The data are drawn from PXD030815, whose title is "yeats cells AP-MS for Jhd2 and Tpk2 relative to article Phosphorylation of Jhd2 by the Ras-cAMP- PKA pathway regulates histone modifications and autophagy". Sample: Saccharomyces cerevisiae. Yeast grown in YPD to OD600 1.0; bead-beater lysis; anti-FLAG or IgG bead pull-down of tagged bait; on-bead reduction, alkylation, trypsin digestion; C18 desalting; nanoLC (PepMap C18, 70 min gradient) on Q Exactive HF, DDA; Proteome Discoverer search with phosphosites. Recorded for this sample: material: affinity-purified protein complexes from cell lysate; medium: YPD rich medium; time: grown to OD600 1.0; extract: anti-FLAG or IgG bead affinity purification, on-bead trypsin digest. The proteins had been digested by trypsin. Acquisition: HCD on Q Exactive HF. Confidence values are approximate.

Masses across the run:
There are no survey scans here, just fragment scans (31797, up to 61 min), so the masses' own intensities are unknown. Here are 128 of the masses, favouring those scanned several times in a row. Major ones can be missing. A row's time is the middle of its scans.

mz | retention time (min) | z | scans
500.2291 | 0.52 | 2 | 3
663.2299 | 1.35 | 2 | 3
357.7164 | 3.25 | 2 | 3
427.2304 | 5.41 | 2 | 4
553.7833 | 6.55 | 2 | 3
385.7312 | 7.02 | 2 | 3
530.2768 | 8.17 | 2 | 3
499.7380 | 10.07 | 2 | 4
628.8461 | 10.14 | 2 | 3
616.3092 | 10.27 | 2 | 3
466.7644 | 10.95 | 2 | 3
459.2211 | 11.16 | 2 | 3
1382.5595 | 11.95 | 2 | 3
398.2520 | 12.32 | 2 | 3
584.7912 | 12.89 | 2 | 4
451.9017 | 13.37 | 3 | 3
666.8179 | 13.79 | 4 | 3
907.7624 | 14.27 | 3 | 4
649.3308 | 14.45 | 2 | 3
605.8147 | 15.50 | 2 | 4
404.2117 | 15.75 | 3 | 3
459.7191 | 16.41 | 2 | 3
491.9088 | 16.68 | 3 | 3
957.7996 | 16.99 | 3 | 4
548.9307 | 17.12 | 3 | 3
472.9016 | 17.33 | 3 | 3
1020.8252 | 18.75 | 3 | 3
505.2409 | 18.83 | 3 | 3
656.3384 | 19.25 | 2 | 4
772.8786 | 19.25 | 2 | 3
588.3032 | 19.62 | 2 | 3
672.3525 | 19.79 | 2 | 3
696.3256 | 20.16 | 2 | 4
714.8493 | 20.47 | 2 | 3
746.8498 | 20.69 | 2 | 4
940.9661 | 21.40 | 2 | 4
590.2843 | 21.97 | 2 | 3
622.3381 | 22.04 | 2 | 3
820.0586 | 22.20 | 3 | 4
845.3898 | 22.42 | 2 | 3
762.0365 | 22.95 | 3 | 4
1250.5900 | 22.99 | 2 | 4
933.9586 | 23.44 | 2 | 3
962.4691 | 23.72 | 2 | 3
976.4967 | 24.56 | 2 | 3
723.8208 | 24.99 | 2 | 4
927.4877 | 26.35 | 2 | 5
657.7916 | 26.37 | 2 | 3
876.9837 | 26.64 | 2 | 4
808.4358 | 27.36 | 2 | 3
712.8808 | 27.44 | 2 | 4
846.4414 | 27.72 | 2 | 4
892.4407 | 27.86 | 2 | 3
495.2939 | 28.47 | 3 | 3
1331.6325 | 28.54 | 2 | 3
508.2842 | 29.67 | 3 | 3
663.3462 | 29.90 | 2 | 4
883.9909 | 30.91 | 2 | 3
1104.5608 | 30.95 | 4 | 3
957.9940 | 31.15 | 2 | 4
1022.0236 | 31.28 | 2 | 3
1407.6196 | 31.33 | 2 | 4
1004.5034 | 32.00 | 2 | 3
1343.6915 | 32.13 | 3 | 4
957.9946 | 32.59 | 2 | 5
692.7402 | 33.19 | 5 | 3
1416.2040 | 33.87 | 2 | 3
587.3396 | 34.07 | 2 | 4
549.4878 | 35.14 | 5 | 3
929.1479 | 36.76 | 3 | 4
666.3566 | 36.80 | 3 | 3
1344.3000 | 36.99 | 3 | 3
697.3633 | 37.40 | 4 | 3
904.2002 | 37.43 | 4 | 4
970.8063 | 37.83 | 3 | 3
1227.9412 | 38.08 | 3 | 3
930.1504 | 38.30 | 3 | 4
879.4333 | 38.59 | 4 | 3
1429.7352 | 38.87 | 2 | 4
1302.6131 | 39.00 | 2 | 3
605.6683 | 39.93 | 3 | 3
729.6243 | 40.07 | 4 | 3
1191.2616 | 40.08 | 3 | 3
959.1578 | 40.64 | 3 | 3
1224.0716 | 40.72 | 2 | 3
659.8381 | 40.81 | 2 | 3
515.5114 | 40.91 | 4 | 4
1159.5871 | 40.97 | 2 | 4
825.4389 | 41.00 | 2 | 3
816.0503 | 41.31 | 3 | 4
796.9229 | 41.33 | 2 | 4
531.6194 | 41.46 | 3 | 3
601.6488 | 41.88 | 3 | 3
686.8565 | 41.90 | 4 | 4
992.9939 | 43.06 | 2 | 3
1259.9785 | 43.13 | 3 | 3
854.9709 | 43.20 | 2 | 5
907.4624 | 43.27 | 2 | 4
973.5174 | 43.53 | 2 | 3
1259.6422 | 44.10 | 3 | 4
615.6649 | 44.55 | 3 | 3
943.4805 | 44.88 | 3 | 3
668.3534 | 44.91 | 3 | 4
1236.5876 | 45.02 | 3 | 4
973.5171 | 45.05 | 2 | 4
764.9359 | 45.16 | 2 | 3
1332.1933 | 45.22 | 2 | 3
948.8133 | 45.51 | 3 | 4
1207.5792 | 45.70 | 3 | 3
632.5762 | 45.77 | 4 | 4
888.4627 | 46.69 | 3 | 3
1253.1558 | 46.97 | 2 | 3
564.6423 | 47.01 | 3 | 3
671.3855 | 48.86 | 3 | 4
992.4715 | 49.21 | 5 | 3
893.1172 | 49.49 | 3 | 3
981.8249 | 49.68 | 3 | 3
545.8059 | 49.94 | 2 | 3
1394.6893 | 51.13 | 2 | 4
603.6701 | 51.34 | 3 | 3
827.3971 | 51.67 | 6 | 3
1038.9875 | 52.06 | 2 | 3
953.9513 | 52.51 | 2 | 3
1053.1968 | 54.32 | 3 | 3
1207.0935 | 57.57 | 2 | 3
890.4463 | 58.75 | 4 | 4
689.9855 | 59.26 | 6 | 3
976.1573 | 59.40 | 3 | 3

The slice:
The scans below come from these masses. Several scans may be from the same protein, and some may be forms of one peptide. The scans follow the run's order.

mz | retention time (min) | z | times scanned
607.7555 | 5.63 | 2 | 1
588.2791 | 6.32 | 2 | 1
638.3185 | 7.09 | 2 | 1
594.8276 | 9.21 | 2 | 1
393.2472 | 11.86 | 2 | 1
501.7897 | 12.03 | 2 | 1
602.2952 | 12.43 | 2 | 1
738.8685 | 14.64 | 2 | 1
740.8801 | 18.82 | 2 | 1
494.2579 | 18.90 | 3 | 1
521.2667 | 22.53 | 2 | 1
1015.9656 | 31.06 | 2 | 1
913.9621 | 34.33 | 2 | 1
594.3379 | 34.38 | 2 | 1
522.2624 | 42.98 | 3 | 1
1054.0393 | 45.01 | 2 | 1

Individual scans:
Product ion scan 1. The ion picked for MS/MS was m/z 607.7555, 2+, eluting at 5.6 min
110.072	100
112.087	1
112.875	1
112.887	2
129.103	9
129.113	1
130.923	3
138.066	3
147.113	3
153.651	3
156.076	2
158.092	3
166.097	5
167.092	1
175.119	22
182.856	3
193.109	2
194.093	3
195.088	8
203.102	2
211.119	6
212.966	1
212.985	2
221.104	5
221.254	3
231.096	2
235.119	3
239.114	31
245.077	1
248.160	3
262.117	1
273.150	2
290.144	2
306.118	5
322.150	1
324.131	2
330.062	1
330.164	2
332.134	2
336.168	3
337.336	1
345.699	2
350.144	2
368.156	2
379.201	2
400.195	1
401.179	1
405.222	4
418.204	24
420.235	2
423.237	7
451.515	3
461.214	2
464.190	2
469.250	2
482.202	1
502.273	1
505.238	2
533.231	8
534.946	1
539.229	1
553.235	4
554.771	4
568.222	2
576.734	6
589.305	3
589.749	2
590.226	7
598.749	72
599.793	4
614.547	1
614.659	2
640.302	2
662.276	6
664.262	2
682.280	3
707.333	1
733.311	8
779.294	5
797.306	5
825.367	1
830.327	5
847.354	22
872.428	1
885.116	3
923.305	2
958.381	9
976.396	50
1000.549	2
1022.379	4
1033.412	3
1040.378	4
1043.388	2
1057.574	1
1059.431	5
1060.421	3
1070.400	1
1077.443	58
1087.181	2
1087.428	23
Proposed sequence: HTENAEDQDR
Certainty: almost certain
Fragment annotation: immonium H (110.07), immonium R-NH3 (112.09), immonium R (129.11), y1-NH3 (158.09), y1 (175.12), int(TE-CO) (203.10), a2 (211.12), b2-H2O (221.10), int(TE) (231.10), b2 (239.11), int(ED) (245.08), y2 (290.14), b3-H2O (350.14), b3 (368.16), y3-H2O (400.20), y3-NH3 (401.18), y3 (418.20), b4-H2O (464.19), b4 (482.20), y4 (533.23), y9^2 (539.23), b5 (553.24), prec-H2O^2 (598.75), y5 (662.28), b6-H2O (664.26), b6 (682.28), y6 (733.31), b7-H2O (779.29), b7 (797.31), y7-NH3 (830.33), y7 (847.35), y8-H2O (958.38), y8 (976.40), b9-H2O (1022.38), y9-H2O (1059.43), y9-NH3 (1060.42), y9 (1077.44)

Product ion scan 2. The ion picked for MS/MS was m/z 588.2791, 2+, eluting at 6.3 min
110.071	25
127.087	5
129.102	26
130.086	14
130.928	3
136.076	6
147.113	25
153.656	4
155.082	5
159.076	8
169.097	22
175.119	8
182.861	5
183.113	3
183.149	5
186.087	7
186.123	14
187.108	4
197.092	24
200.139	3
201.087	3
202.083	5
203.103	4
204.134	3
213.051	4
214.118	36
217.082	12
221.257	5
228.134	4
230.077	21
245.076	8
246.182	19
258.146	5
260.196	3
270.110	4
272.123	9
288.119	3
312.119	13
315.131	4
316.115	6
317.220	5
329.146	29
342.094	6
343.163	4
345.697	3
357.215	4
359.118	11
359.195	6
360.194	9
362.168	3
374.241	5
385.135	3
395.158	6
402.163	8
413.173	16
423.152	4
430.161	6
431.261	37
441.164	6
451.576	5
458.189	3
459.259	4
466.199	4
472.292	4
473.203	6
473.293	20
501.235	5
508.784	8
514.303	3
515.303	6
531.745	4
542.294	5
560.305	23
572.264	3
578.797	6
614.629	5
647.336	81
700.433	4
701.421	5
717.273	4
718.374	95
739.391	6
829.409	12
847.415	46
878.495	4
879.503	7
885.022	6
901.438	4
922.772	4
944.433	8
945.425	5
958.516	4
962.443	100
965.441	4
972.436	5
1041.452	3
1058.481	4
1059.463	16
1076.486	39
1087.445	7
Proposed sequence: VNDEASEGQVK
Certainty: almost certain
Fragment annotation: y1-H2O (129.10), y1-NH3 (130.09), y1 (147.11), int(AS) (159.08), int(GQ) (186.09), a2 (186.12), b2-NH3 (197.09), int(QV-CO) (200.14), int(EA) (201.09), int(ND-CO) (202.08), b2 (214.12), int(SE) (217.08), int(QV) (228.13), int(ND) (230.08), int(DE) (245.08), y2 (246.18), int(EAS-H2O) (270.11), int(EAS) (288.12), b3-NH3 (312.12), int(EGQ) (315.13), int(DEA) (316.12), b3 (329.15), y3-NH3 (357.22), int(NDE) (359.12), y3 (374.24), int(SEGQ) (402.16), int(NDEA) (430.16), y4 (431.26), b4-NH3 (441.16), b4 (458.19), y5-H2O (542.29), y5 (560.31), y6 (647.34), y7 (718.37), y8-H2O (829.41), y8 (847.42), y9-H2O (944.43), y9-NH3 (945.43), y9 (962.44), y10-H2O (1058.48), y10-NH3 (1059.46), y10 (1076.49)

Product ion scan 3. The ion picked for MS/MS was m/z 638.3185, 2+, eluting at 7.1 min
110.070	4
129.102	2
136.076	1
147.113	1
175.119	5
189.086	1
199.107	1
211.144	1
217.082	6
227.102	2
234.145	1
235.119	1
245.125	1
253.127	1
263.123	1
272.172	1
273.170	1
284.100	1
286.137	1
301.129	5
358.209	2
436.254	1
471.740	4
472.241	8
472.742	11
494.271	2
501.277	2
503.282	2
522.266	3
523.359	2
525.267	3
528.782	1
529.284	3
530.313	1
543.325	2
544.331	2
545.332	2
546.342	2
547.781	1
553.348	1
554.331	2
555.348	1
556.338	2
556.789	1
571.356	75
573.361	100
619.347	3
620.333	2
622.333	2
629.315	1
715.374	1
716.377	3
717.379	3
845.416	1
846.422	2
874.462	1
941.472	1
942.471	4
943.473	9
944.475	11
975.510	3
Proposed sequence: YHTLANNVESK
Certainty: more likely than not
Fragment annotation: immonium H (110.07), y1-H2O (129.10), immonium Y (136.08), y1 (147.11), y2 (234.15), b2 (301.13), y10-H2O^2 (547.78), y10^2 (556.79), prec-H2O^2 (629.32), y8 (874.46), y9 (975.51)

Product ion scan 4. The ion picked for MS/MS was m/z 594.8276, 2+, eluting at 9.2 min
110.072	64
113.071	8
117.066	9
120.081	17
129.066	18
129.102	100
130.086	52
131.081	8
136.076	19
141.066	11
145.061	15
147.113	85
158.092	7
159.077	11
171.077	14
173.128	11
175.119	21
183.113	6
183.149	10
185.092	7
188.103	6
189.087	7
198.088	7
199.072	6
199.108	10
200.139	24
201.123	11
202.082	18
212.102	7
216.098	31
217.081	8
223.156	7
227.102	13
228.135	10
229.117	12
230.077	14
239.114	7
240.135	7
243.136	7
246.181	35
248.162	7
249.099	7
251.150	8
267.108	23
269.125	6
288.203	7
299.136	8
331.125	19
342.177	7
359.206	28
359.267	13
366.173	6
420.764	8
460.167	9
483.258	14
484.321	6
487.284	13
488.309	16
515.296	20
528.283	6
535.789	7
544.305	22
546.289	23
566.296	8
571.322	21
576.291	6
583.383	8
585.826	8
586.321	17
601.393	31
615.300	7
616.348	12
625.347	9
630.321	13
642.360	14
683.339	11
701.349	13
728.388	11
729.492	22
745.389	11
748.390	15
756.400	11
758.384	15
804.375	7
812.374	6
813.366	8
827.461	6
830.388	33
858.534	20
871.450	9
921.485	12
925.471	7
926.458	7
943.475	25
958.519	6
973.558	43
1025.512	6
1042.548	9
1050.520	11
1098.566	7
Proposed sequence: TNDEKLEIVK
Certainty: almost certain
Fragment annotation: y1-H2O (129.10), y1-NH3 (130.09), y1 (147.11), a2 (188.10), b2-H2O (198.09), b2-NH3 (199.07), int(ND-CO) (202.08), b2 (216.10), int(ND) (230.08), int(LE) (243.14), y2 (246.18), b3 (331.13), b6-H2O^2 (342.18), y3 (359.27), y7-H2O^2 (420.76), b4 (460.17), y8^2 (487.28), y4 (488.31), y9-NH3^2 (535.79), y9^2 (544.31), y5-H2O (583.38), prec-H2O^2 (585.83), prec-NH3^2 (586.32), y5 (601.39), b6-H2O (683.34), b6 (701.35), y6 (729.49), b7-H2O (812.37), b7-NH3 (813.37), b7 (830.39), y7 (858.53), b8-H2O (925.47), b8-NH3 (926.46), b8 (943.48), y8 (973.56), b9-NH3 (1025.51), b9 (1042.55)

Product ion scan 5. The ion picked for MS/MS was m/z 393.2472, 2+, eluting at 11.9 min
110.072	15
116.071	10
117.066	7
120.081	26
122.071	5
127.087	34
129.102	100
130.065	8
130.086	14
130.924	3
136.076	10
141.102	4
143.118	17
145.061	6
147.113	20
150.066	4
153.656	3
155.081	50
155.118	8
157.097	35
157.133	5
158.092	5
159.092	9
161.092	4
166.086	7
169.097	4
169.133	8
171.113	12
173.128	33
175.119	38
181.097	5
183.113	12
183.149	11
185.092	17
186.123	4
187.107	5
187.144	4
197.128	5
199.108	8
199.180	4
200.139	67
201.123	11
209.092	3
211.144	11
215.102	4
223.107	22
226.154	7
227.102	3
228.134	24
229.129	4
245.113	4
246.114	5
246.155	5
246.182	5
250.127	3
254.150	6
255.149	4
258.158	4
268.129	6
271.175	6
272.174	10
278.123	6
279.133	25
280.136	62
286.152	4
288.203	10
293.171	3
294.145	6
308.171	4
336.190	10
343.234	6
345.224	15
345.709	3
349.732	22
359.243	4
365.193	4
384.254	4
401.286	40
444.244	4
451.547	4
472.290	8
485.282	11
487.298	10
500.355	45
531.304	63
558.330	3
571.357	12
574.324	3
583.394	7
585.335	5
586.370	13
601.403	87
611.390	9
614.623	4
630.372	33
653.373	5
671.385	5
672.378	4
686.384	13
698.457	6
Proposed sequence: SPTVLLR
Certainty: almost certain
Fragment annotation: a2 (157.10), y1-NH3 (158.09), y1 (175.12), b2 (185.09), b3-H2O (268.13), y2-NH3 (271.18), y2 (288.20), y6^2 (349.73), y3 (401.29), y4 (500.36), y5-H2O (583.39), y5 (601.40), y6 (698.46)

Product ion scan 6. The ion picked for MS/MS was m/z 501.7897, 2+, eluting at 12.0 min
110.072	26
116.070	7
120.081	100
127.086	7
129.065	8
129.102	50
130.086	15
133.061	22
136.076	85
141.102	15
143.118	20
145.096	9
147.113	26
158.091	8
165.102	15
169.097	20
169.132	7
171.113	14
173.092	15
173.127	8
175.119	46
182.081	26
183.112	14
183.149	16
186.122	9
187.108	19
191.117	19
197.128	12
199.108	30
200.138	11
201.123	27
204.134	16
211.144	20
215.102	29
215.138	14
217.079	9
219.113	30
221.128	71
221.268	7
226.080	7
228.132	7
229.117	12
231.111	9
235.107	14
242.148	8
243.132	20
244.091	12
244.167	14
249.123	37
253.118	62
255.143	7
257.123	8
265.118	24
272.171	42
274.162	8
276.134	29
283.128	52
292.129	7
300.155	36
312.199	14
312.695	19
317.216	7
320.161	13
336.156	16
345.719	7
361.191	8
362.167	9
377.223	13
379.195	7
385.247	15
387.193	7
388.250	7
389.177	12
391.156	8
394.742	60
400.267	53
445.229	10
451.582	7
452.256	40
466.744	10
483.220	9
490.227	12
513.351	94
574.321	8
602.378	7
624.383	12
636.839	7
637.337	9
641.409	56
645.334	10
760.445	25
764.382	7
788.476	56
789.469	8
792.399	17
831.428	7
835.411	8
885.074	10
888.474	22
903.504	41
Proposed sequence: VDFQIKPR
Certainty: almost certain
Fragment annotation: immonium F (120.08), y1-NH3 (158.09), y1 (175.12), a2 (187.11), b2 (215.10), y2-NH3 (255.14), y2 (272.17), y5-NH3^2 (312.70), b3 (362.17), y6^2 (394.74), y3 (400.27), y7^2 (452.26), b4 (490.23), y4 (513.35), y5-NH3 (624.38), y5 (641.41), y6 (788.48), y7 (903.50)

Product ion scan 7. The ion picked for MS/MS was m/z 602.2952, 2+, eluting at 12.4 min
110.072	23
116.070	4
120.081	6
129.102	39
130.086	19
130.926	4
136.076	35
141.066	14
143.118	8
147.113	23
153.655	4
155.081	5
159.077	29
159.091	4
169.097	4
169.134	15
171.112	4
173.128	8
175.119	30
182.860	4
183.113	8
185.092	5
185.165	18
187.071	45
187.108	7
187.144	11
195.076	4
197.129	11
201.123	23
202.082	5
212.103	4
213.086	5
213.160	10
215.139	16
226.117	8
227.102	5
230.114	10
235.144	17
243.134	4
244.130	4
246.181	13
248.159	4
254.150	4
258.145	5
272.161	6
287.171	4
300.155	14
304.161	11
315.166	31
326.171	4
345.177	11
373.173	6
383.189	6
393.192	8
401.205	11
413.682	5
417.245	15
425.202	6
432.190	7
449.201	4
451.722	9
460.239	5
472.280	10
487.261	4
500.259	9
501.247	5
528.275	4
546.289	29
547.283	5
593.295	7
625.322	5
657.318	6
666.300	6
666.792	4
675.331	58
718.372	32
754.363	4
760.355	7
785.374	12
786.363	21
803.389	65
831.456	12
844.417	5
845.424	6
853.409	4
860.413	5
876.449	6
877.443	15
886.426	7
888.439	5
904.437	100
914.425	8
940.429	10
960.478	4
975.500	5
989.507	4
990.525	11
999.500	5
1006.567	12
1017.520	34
Proposed sequence: GELTQEELER
Certainty: almost certain
Fragment annotation: a2 (159.08), y1 (175.12), b2 (187.07), int(LT-CO) (187.14), int(LT-H2O) (197.13), int(TQ-H2O) (212.10), int(LT) (215.14), int(TQ) (230.11), int(EL) (243.13), a3 (272.16), b3 (300.16), y2 (304.16), b4-H2O (383.19), y6-H2O^2 (393.19), b4 (401.21), y3 (417.25), y8-H2O^2 (500.26), y4-H2O (528.28), y4 (546.29), prec-H2O^2 (593.30), y5-H2O (657.32), y5 (675.33), y6-H2O (785.37), y6-NH3 (786.36), y6 (803.39), y7-H2O (886.43), y7 (904.44), y8 (1017.52)

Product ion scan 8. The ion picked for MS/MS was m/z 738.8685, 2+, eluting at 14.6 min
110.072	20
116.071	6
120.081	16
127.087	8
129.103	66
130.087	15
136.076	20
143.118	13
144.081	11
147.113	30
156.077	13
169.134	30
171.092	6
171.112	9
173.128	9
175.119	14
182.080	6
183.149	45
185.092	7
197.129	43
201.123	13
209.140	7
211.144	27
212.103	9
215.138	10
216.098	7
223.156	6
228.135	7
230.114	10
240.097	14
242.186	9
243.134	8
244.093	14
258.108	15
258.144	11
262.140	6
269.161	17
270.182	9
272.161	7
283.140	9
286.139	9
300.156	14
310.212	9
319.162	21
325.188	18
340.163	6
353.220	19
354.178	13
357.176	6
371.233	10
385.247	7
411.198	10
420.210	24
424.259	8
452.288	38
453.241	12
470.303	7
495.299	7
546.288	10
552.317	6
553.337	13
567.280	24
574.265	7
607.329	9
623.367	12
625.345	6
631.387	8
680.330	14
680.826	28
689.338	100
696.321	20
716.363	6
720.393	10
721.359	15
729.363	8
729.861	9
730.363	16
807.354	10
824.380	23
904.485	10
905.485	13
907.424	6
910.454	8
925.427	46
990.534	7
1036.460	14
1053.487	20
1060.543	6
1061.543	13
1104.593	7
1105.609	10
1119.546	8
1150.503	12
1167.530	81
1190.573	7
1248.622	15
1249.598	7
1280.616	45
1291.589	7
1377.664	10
Proposed sequence: VPLNQTQEFTGDK
Certainty: almost certain
Fragment annotation: immonium F (120.08), y1-H2O (129.10), y1-NH3 (130.09), y1 (147.11), a2 (169.13), int(PL-CO) (183.15), b2 (197.13), int(PL) (211.14), int(QT-H2O) (212.10), int(LN) (228.14), int(QT) (230.11), int(QE-H2O) (240.10), int(QE) (258.11), y2 (262.14), b3 (310.21), y3 (319.16), int(PLN) (325.19), y4 (420.21), b4 (424.26), b5 (552.32), y5 (567.28), y12-H2O^2 (680.33), y12-NH3^2 (680.83), y12^2 (689.34), y6 (696.32), prec-H2O^2 (729.86), prec-NH3^2 (730.36), y7-NH3 (807.35), y7 (824.38), y8-H2O (907.42), y8 (925.43), y9-NH3 (1036.46), y9 (1053.49), y10-NH3 (1150.50), y10 (1167.53), y11 (1280.62), y12 (1377.66)

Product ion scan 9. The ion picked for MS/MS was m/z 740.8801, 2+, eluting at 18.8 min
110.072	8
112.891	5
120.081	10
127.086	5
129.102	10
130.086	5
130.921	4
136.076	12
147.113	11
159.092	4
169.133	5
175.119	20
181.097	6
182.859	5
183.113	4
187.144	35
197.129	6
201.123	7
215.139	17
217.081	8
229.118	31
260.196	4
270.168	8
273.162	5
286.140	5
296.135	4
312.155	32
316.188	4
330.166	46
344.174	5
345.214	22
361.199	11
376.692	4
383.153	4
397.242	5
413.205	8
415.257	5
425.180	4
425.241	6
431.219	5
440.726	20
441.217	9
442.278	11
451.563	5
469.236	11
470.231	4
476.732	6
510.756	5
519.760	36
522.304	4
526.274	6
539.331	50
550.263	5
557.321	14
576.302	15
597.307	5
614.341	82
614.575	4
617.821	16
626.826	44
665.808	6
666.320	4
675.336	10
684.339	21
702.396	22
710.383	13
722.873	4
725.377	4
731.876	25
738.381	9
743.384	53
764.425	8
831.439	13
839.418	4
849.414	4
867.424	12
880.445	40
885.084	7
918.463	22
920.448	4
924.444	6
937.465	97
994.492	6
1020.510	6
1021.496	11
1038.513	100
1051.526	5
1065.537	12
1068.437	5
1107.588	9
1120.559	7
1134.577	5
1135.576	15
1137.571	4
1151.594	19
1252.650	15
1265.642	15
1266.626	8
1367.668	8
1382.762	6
Proposed sequence: IDTLTGHEGPVWR
Certainty: almost certain
Fragment annotation: immonium H (110.07), immonium W (159.09), int(PV-CO) (169.13), y1 (175.12), int(TL-CO) (187.14), int(PV) (197.13), a2 (201.12), int(TL) (215.14), int(DT) (217.08), b2 (229.12), int(TGH) (296.14), b3-H2O (312.16), int(TLT) (316.19), b3 (330.17), y2-NH3 (344.17), y2 (361.20), int(TGHE) (425.18), b4-H2O (425.24), y7^2 (440.73), y8^2 (469.24), y9-H2O^2 (510.76), y9^2 (519.76), y4 (557.32), y10^2 (576.30), y5 (614.34), y11-H2O^2 (617.82), y11^2 (626.83), y12-H2O^2 (675.34), y12^2 (684.34), a7 (710.38), y6-H2O (725.38), prec-H2O^2 (731.88), b7 (738.38), y6 (743.38), b8-H2O (849.41), b8 (867.42), y7 (880.45), b9 (924.44), y8 (937.47), y9-H2O (1020.51), b10 (1021.50), y9 (1038.51), b11 (1120.56), y10-NH3 (1134.58), y10 (1151.59), y11 (1252.65), y12 (1367.67)

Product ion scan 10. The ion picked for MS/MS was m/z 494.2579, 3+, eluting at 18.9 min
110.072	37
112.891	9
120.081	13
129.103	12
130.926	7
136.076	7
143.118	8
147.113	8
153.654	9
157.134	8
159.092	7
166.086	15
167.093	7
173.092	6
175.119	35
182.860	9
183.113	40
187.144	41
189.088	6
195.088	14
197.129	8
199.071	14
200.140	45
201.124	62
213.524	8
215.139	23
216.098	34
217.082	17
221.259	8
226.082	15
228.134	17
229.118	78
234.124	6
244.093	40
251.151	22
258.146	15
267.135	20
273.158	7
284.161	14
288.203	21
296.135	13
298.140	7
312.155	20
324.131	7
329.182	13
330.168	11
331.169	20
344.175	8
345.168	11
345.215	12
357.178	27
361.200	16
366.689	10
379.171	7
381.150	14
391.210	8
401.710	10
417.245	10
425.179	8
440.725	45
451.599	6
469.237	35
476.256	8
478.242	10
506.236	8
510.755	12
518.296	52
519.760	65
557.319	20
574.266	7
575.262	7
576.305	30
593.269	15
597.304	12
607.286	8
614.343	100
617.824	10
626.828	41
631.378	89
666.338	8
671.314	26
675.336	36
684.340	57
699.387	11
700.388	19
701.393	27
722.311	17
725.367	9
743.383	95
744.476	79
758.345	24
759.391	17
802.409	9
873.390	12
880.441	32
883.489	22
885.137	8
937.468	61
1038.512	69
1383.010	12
Same neutral mass as scan 9, at another charge and at about the same time. Recurring here: scan 9's y7^2, y8, y8^2, y9, y9^2, y10^2, y11^2 and y12^2.
Proposed sequence: IDTLTGHEGPVWR
Certainty: almost certain
Fragment annotation: immonium H (110.07), immonium W (159.09), int(GH-CO) (167.09), y1 (175.12), int(TL-CO) (187.14), int(DT-CO) (189.09), int(GH) (195.09), int(PV) (197.13), int(DT-H2O) (199.07), a2 (201.12), int(TL) (215.14), int(DT) (217.08), b2 (229.12), int(TGH) (296.14), b3-H2O (312.16), int(GHE) (324.13), b3 (330.17), y2-NH3 (344.18), y2 (361.20), int(GHEG) (381.15), int(TGHE) (425.18), y7^2 (440.73), y8^2 (469.24), y9-H2O^2 (510.76), y9^2 (519.76), y4 (557.32), y10^2 (576.31), y5 (614.34), y11-H2O^2 (617.82), y11^2 (626.83), y12-H2O^2 (675.34), y12^2 (684.34), y6-H2O (725.37), y6 (743.38), y7 (880.44), y8 (937.47), y9 (1038.51)

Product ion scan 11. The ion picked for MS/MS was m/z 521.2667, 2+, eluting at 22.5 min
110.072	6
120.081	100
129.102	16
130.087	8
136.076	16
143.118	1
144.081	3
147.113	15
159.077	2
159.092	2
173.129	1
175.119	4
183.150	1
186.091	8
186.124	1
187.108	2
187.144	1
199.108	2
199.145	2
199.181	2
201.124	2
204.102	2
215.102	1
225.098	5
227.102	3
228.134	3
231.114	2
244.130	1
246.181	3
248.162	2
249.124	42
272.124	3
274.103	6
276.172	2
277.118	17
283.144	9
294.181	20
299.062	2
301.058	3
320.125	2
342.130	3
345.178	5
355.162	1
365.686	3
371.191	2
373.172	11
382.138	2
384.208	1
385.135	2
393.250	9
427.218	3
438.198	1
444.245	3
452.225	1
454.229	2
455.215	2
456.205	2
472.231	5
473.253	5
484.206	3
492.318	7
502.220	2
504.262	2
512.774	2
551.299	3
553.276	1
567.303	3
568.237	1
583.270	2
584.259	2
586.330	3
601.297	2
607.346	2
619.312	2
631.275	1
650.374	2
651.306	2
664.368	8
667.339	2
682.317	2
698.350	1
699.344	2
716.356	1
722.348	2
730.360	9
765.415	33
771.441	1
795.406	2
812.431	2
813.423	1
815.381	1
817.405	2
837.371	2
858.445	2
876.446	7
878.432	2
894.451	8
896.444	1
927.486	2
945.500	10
Proposed sequence: FETGDVVFK
Certainty: almost certain
Fragment annotation: immonium F (120.08), y1-H2O (129.10), y1-NH3 (130.09), y1 (147.11), int(TG) (159.08), int(DV-CO) (187.11), int(VV) (199.15), int(DV) (215.10), a2 (249.12), int(GDV) (272.12), int(TGD) (274.10), y2-H2O (276.17), b2 (277.12), y2 (294.18), int(GDVV) (371.19), int(TGDV) (373.17), y3 (393.25), y4 (492.32), y5 (607.35), b6-H2O (631.28), y6 (664.37), y7 (765.42), y8-H2O (876.45), y8 (894.45)

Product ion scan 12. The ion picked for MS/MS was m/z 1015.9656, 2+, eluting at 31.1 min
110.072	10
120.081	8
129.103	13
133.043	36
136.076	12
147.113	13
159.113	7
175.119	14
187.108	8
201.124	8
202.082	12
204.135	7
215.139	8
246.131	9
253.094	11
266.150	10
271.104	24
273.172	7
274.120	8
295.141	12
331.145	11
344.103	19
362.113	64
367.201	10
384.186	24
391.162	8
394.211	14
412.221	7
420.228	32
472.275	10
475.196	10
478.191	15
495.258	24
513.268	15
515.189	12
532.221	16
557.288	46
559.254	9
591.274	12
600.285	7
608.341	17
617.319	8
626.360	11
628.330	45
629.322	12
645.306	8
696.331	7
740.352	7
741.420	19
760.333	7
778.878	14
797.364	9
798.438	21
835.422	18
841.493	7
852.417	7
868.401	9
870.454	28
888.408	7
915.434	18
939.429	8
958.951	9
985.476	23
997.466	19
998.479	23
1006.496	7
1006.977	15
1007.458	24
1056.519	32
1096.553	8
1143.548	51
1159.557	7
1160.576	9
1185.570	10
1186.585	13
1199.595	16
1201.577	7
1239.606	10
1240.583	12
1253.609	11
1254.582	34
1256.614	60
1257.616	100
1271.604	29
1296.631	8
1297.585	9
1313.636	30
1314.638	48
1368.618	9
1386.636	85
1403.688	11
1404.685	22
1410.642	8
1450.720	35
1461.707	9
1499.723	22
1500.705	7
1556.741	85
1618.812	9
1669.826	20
Proposed sequence: NSC(+57.02)LGLDQSADEIAHC(+57.02)LK
Certainty: almost certain
Fragment annotation: immonium H (110.07), y1-H2O (129.10), immonium C(cam) (133.04), y1 (147.11), b2 (202.08), int(C(+57.02)L) (274.12), int(C(+57.02)LG) (331.15), b3-H2O (344.10), b3 (362.11), y3 (420.23), b4 (475.20), b5-NH3 (515.19), b5 (532.22), y4 (557.29), y5 (628.33), b6 (645.31), b7 (760.33), y14^2 (778.88), b15-H2O^2 (797.36), y15^2 (835.42), y7 (870.45), y16^2 (915.43), y17^2 (958.95), y8 (985.48), prec-H2O^2 (1006.98), prec-NH3^2 (1007.46), y9 (1056.52), y10 (1143.55), y11-H2O (1253.61), y11-NH3 (1254.58), y11 (1271.60), y12-H2O (1368.62), y12 (1386.64), y13 (1499.72), y14 (1556.74), y15 (1669.83)

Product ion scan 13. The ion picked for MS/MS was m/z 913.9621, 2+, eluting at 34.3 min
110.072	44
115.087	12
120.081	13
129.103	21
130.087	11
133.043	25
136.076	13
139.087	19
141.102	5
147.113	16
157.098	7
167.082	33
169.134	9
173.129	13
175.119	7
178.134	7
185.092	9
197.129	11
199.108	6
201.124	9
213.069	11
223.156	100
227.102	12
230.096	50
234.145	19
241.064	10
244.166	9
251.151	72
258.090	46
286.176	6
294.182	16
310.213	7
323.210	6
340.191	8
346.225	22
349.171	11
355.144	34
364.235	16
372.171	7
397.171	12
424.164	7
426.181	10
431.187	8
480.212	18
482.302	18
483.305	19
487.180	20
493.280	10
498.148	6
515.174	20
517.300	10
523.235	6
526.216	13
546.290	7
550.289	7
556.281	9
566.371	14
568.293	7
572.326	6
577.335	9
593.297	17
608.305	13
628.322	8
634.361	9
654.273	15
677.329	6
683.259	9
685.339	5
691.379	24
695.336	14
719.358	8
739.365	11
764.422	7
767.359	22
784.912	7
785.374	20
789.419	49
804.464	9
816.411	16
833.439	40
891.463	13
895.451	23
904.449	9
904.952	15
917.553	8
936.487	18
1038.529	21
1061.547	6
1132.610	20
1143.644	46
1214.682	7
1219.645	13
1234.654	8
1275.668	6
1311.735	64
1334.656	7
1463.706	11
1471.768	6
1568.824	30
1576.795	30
Proposed sequence: HIIEDSPVFPVIMDSK
Certainty: highly likely
Fragment annotation: immonium H (110.07), immonium F (120.08), y1-H2O (129.10), y1-NH3 (130.09), y1 (147.11), a2 (223.16), y2 (234.15), b2 (251.15), int(PVI) (310.21), b3-H2O (346.23), y3 (349.17), b3 (364.24), y4 (480.21), b4 (493.28), int(PVIMD) (556.28), b10^2 (568.29), y5 (593.30), b5 (608.31), b6-H2O (677.33), b6 (695.34), y7 (789.42), b8 (891.46), y8 (936.49), b9 (1038.53), y10 (1132.61), y11 (1219.65), b11 (1234.65), y12 (1334.66), y13 (1463.71), y14 (1576.80)

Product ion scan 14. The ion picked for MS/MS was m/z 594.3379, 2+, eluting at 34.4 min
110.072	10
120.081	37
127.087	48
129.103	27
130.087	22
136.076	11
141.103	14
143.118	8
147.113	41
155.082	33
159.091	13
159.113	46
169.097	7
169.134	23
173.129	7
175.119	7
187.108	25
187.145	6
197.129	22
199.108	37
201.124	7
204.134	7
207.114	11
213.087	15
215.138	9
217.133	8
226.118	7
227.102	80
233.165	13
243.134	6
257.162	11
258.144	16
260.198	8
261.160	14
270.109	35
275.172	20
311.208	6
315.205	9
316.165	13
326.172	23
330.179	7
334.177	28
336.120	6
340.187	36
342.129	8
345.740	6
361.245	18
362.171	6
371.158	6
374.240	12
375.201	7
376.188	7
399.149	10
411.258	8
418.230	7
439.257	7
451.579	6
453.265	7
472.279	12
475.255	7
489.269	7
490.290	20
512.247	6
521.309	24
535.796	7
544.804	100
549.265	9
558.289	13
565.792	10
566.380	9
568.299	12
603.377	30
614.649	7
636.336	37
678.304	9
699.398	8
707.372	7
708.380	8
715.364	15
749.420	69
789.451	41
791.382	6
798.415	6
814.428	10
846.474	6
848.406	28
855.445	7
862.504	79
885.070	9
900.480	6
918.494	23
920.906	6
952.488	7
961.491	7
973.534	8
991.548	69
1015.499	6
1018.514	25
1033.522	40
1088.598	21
Proposed sequence: VPEIIDFVQK
Certainty: almost certain
Fragment annotation: immonium F (120.08), y1-H2O (129.10), y1-NH3 (130.09), y1 (147.11), a2 (169.13), b2 (197.13), y2-H2O (257.16), y2-NH3 (258.14), y2 (275.17), b3 (326.17), int(PEI) (340.19), int(DFV) (362.17), y3 (374.24), int(FVQ) (375.20), int(IDF) (376.19), a4 (411.26), b4 (439.26), int(IDFV) (475.26), int(IIDF) (489.27), y4 (521.31), y9-H2O^2 (535.80), y9^2 (544.80), int(PEIID) (568.30), y5 (636.34), int(PEIIDF) (715.36), y6 (749.42), b7 (814.43), y7 (862.50), y8-H2O (973.53), y8 (991.55), y9 (1088.60)

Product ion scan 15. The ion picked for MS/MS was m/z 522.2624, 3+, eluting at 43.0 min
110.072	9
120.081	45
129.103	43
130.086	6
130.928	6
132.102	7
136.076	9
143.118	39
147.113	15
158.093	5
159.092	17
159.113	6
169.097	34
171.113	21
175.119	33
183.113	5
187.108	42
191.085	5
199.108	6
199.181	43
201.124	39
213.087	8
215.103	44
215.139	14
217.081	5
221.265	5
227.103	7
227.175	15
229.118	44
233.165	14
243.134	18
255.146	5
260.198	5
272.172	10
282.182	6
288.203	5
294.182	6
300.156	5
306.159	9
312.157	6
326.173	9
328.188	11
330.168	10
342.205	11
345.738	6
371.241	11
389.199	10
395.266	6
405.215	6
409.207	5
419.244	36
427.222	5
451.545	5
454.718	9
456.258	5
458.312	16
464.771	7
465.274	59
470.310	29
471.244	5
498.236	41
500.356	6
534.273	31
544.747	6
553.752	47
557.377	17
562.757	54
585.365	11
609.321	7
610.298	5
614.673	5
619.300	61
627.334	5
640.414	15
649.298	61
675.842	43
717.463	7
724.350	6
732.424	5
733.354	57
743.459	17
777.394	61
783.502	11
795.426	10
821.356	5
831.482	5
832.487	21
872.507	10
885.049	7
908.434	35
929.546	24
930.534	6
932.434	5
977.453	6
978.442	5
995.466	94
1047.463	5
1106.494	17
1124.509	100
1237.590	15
Proposed sequence: VDLIESMKDDIMR
Certainty: almost certain
Fragment annotation: y1-NH3 (158.09), y1 (175.12), a2 (187.11), int(LI-CO) (199.18), int(DL-CO) (201.12), b2 (215.10), int(IE-CO) (215.14), int(ES) (217.08), int(LI) (227.18), int(DL) (229.12), int(IE) (243.13), y2 (306.16), int(IES-H2O) (312.16), b3 (328.19), int(IES) (330.17), int(DLI) (342.21), y6^2 (389.20), y3 (419.24), y7^2 (454.72), int(DLIE) (471.24), y8^2 (498.24), y4 (534.27), y9-H2O^2 (553.75), y9^2 (562.76), y10-H2O^2 (610.30), y10^2 (619.30), y5 (649.30), y11^2 (675.84), y12-H2O^2 (724.35), y12^2 (733.35), y6 (777.39), y7 (908.43), y8-H2O (977.45), y8-NH3 (978.44), y8 (995.47), y9-H2O (1106.49), y9 (1124.51), y10 (1237.59)

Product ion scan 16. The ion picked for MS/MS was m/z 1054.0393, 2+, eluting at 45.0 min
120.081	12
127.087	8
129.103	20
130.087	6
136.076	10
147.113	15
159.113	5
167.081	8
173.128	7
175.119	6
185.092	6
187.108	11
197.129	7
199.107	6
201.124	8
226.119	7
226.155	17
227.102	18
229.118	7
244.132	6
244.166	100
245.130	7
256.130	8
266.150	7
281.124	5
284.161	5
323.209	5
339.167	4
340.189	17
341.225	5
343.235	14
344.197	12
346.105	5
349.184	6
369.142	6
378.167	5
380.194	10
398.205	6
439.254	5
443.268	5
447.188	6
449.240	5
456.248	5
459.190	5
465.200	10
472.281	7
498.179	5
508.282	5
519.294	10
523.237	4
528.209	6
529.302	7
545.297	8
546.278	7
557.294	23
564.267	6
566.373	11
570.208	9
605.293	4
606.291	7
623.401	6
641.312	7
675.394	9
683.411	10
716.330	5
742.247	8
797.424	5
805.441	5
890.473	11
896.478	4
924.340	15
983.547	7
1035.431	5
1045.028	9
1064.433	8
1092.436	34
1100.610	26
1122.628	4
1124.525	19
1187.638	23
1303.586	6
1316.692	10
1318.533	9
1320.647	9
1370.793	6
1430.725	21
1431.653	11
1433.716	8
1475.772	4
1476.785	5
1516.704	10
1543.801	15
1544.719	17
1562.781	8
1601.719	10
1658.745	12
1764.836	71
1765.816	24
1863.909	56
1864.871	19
Proposed sequence: (-17.03)-QEQEEDLLRPVLESDVPK
Certainty: highly likely
Fragment annotation: y1-H2O (129.10), y1-NH3 (130.09), y1 (147.11), y2-H2O (226.16), y2 (244.17), y3 (343.24), b3 (369.14), int(PVLE) (439.25), b4 (498.18), y5 (545.30), int(PVLESD) (641.31), y12^2 (683.41), b6 (742.25), y14^2 (805.44), y9 (983.55), prec-H2O^2 (1045.03), y10-NH3 (1122.63), b9 (1124.53), b11 (1320.65), b12 (1433.72), b13 (1562.78), b15 (1764.84), b16 (1863.91)

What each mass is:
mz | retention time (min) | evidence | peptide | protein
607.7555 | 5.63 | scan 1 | HTENAEDQDR | TSL1
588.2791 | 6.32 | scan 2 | VNDEASEGQVK | TSL1
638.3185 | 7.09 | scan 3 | YHTLANNVESK (uncertain) | RPS18A, if the peptide is right
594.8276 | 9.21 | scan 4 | TNDEKLEIVK | YNL247W
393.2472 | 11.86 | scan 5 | SPTVLLR | SEC13 (or a close relative)
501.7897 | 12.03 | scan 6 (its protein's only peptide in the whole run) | VDFQIKPR | CIR1 (rests on one peptide)
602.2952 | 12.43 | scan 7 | GELTQEELER | RPS18A
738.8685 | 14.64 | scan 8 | VPLNQTQEFTGDK | FRS1
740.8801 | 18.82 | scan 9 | IDTLTGHEGPVWR | SEC13
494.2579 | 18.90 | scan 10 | IDTLTGHEGPVWR | SEC13
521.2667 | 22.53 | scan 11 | FETGDVVFK | FRS1
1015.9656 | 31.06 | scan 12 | NSC(+57.02)LGLDQSADEIAHC(+57.02)LK | FRS1
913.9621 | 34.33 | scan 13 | HIIEDSPVFPVIMDSK | FRS1
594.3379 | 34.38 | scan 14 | VPEIIDFVQK | YNL247W
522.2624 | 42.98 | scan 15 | VDLIESMKDDIMR | VMA4
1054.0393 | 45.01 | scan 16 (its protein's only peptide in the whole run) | (-17.03)-QEQEEDLLRPVLESDVPK | UBP15 (rests on one peptide)

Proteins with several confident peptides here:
- Scans 1 and 2: 2 peptides of Trehalose synthase complex regulatory subunit TSL1 (TSL1, P38427). These scans cover residues 932-941 and 1053-1063 of its 1098 residues.
- Scans 4 and 14: 2 peptides of Cysteine--tRNA ligase (YNL247W, P53852). These scans cover residues 267-276 and 665-674 of its 767 residues.
- Scans 5, 9 and 10: 2 peptides of Protein transport protein SEC13 (SEC13, Q04491). These scans cover residues 46-58 and 213-219 of its 297 residues. 1 of the peptides could also come from a close relative.
- Scans 8, 11, 12 and 13: 4 peptides of Phenylalanine--tRNA ligase beta subunit (FRS1, P15624). These scans cover residues 170-182, 201-216, 305-322 and 468-476 of its 595 residues.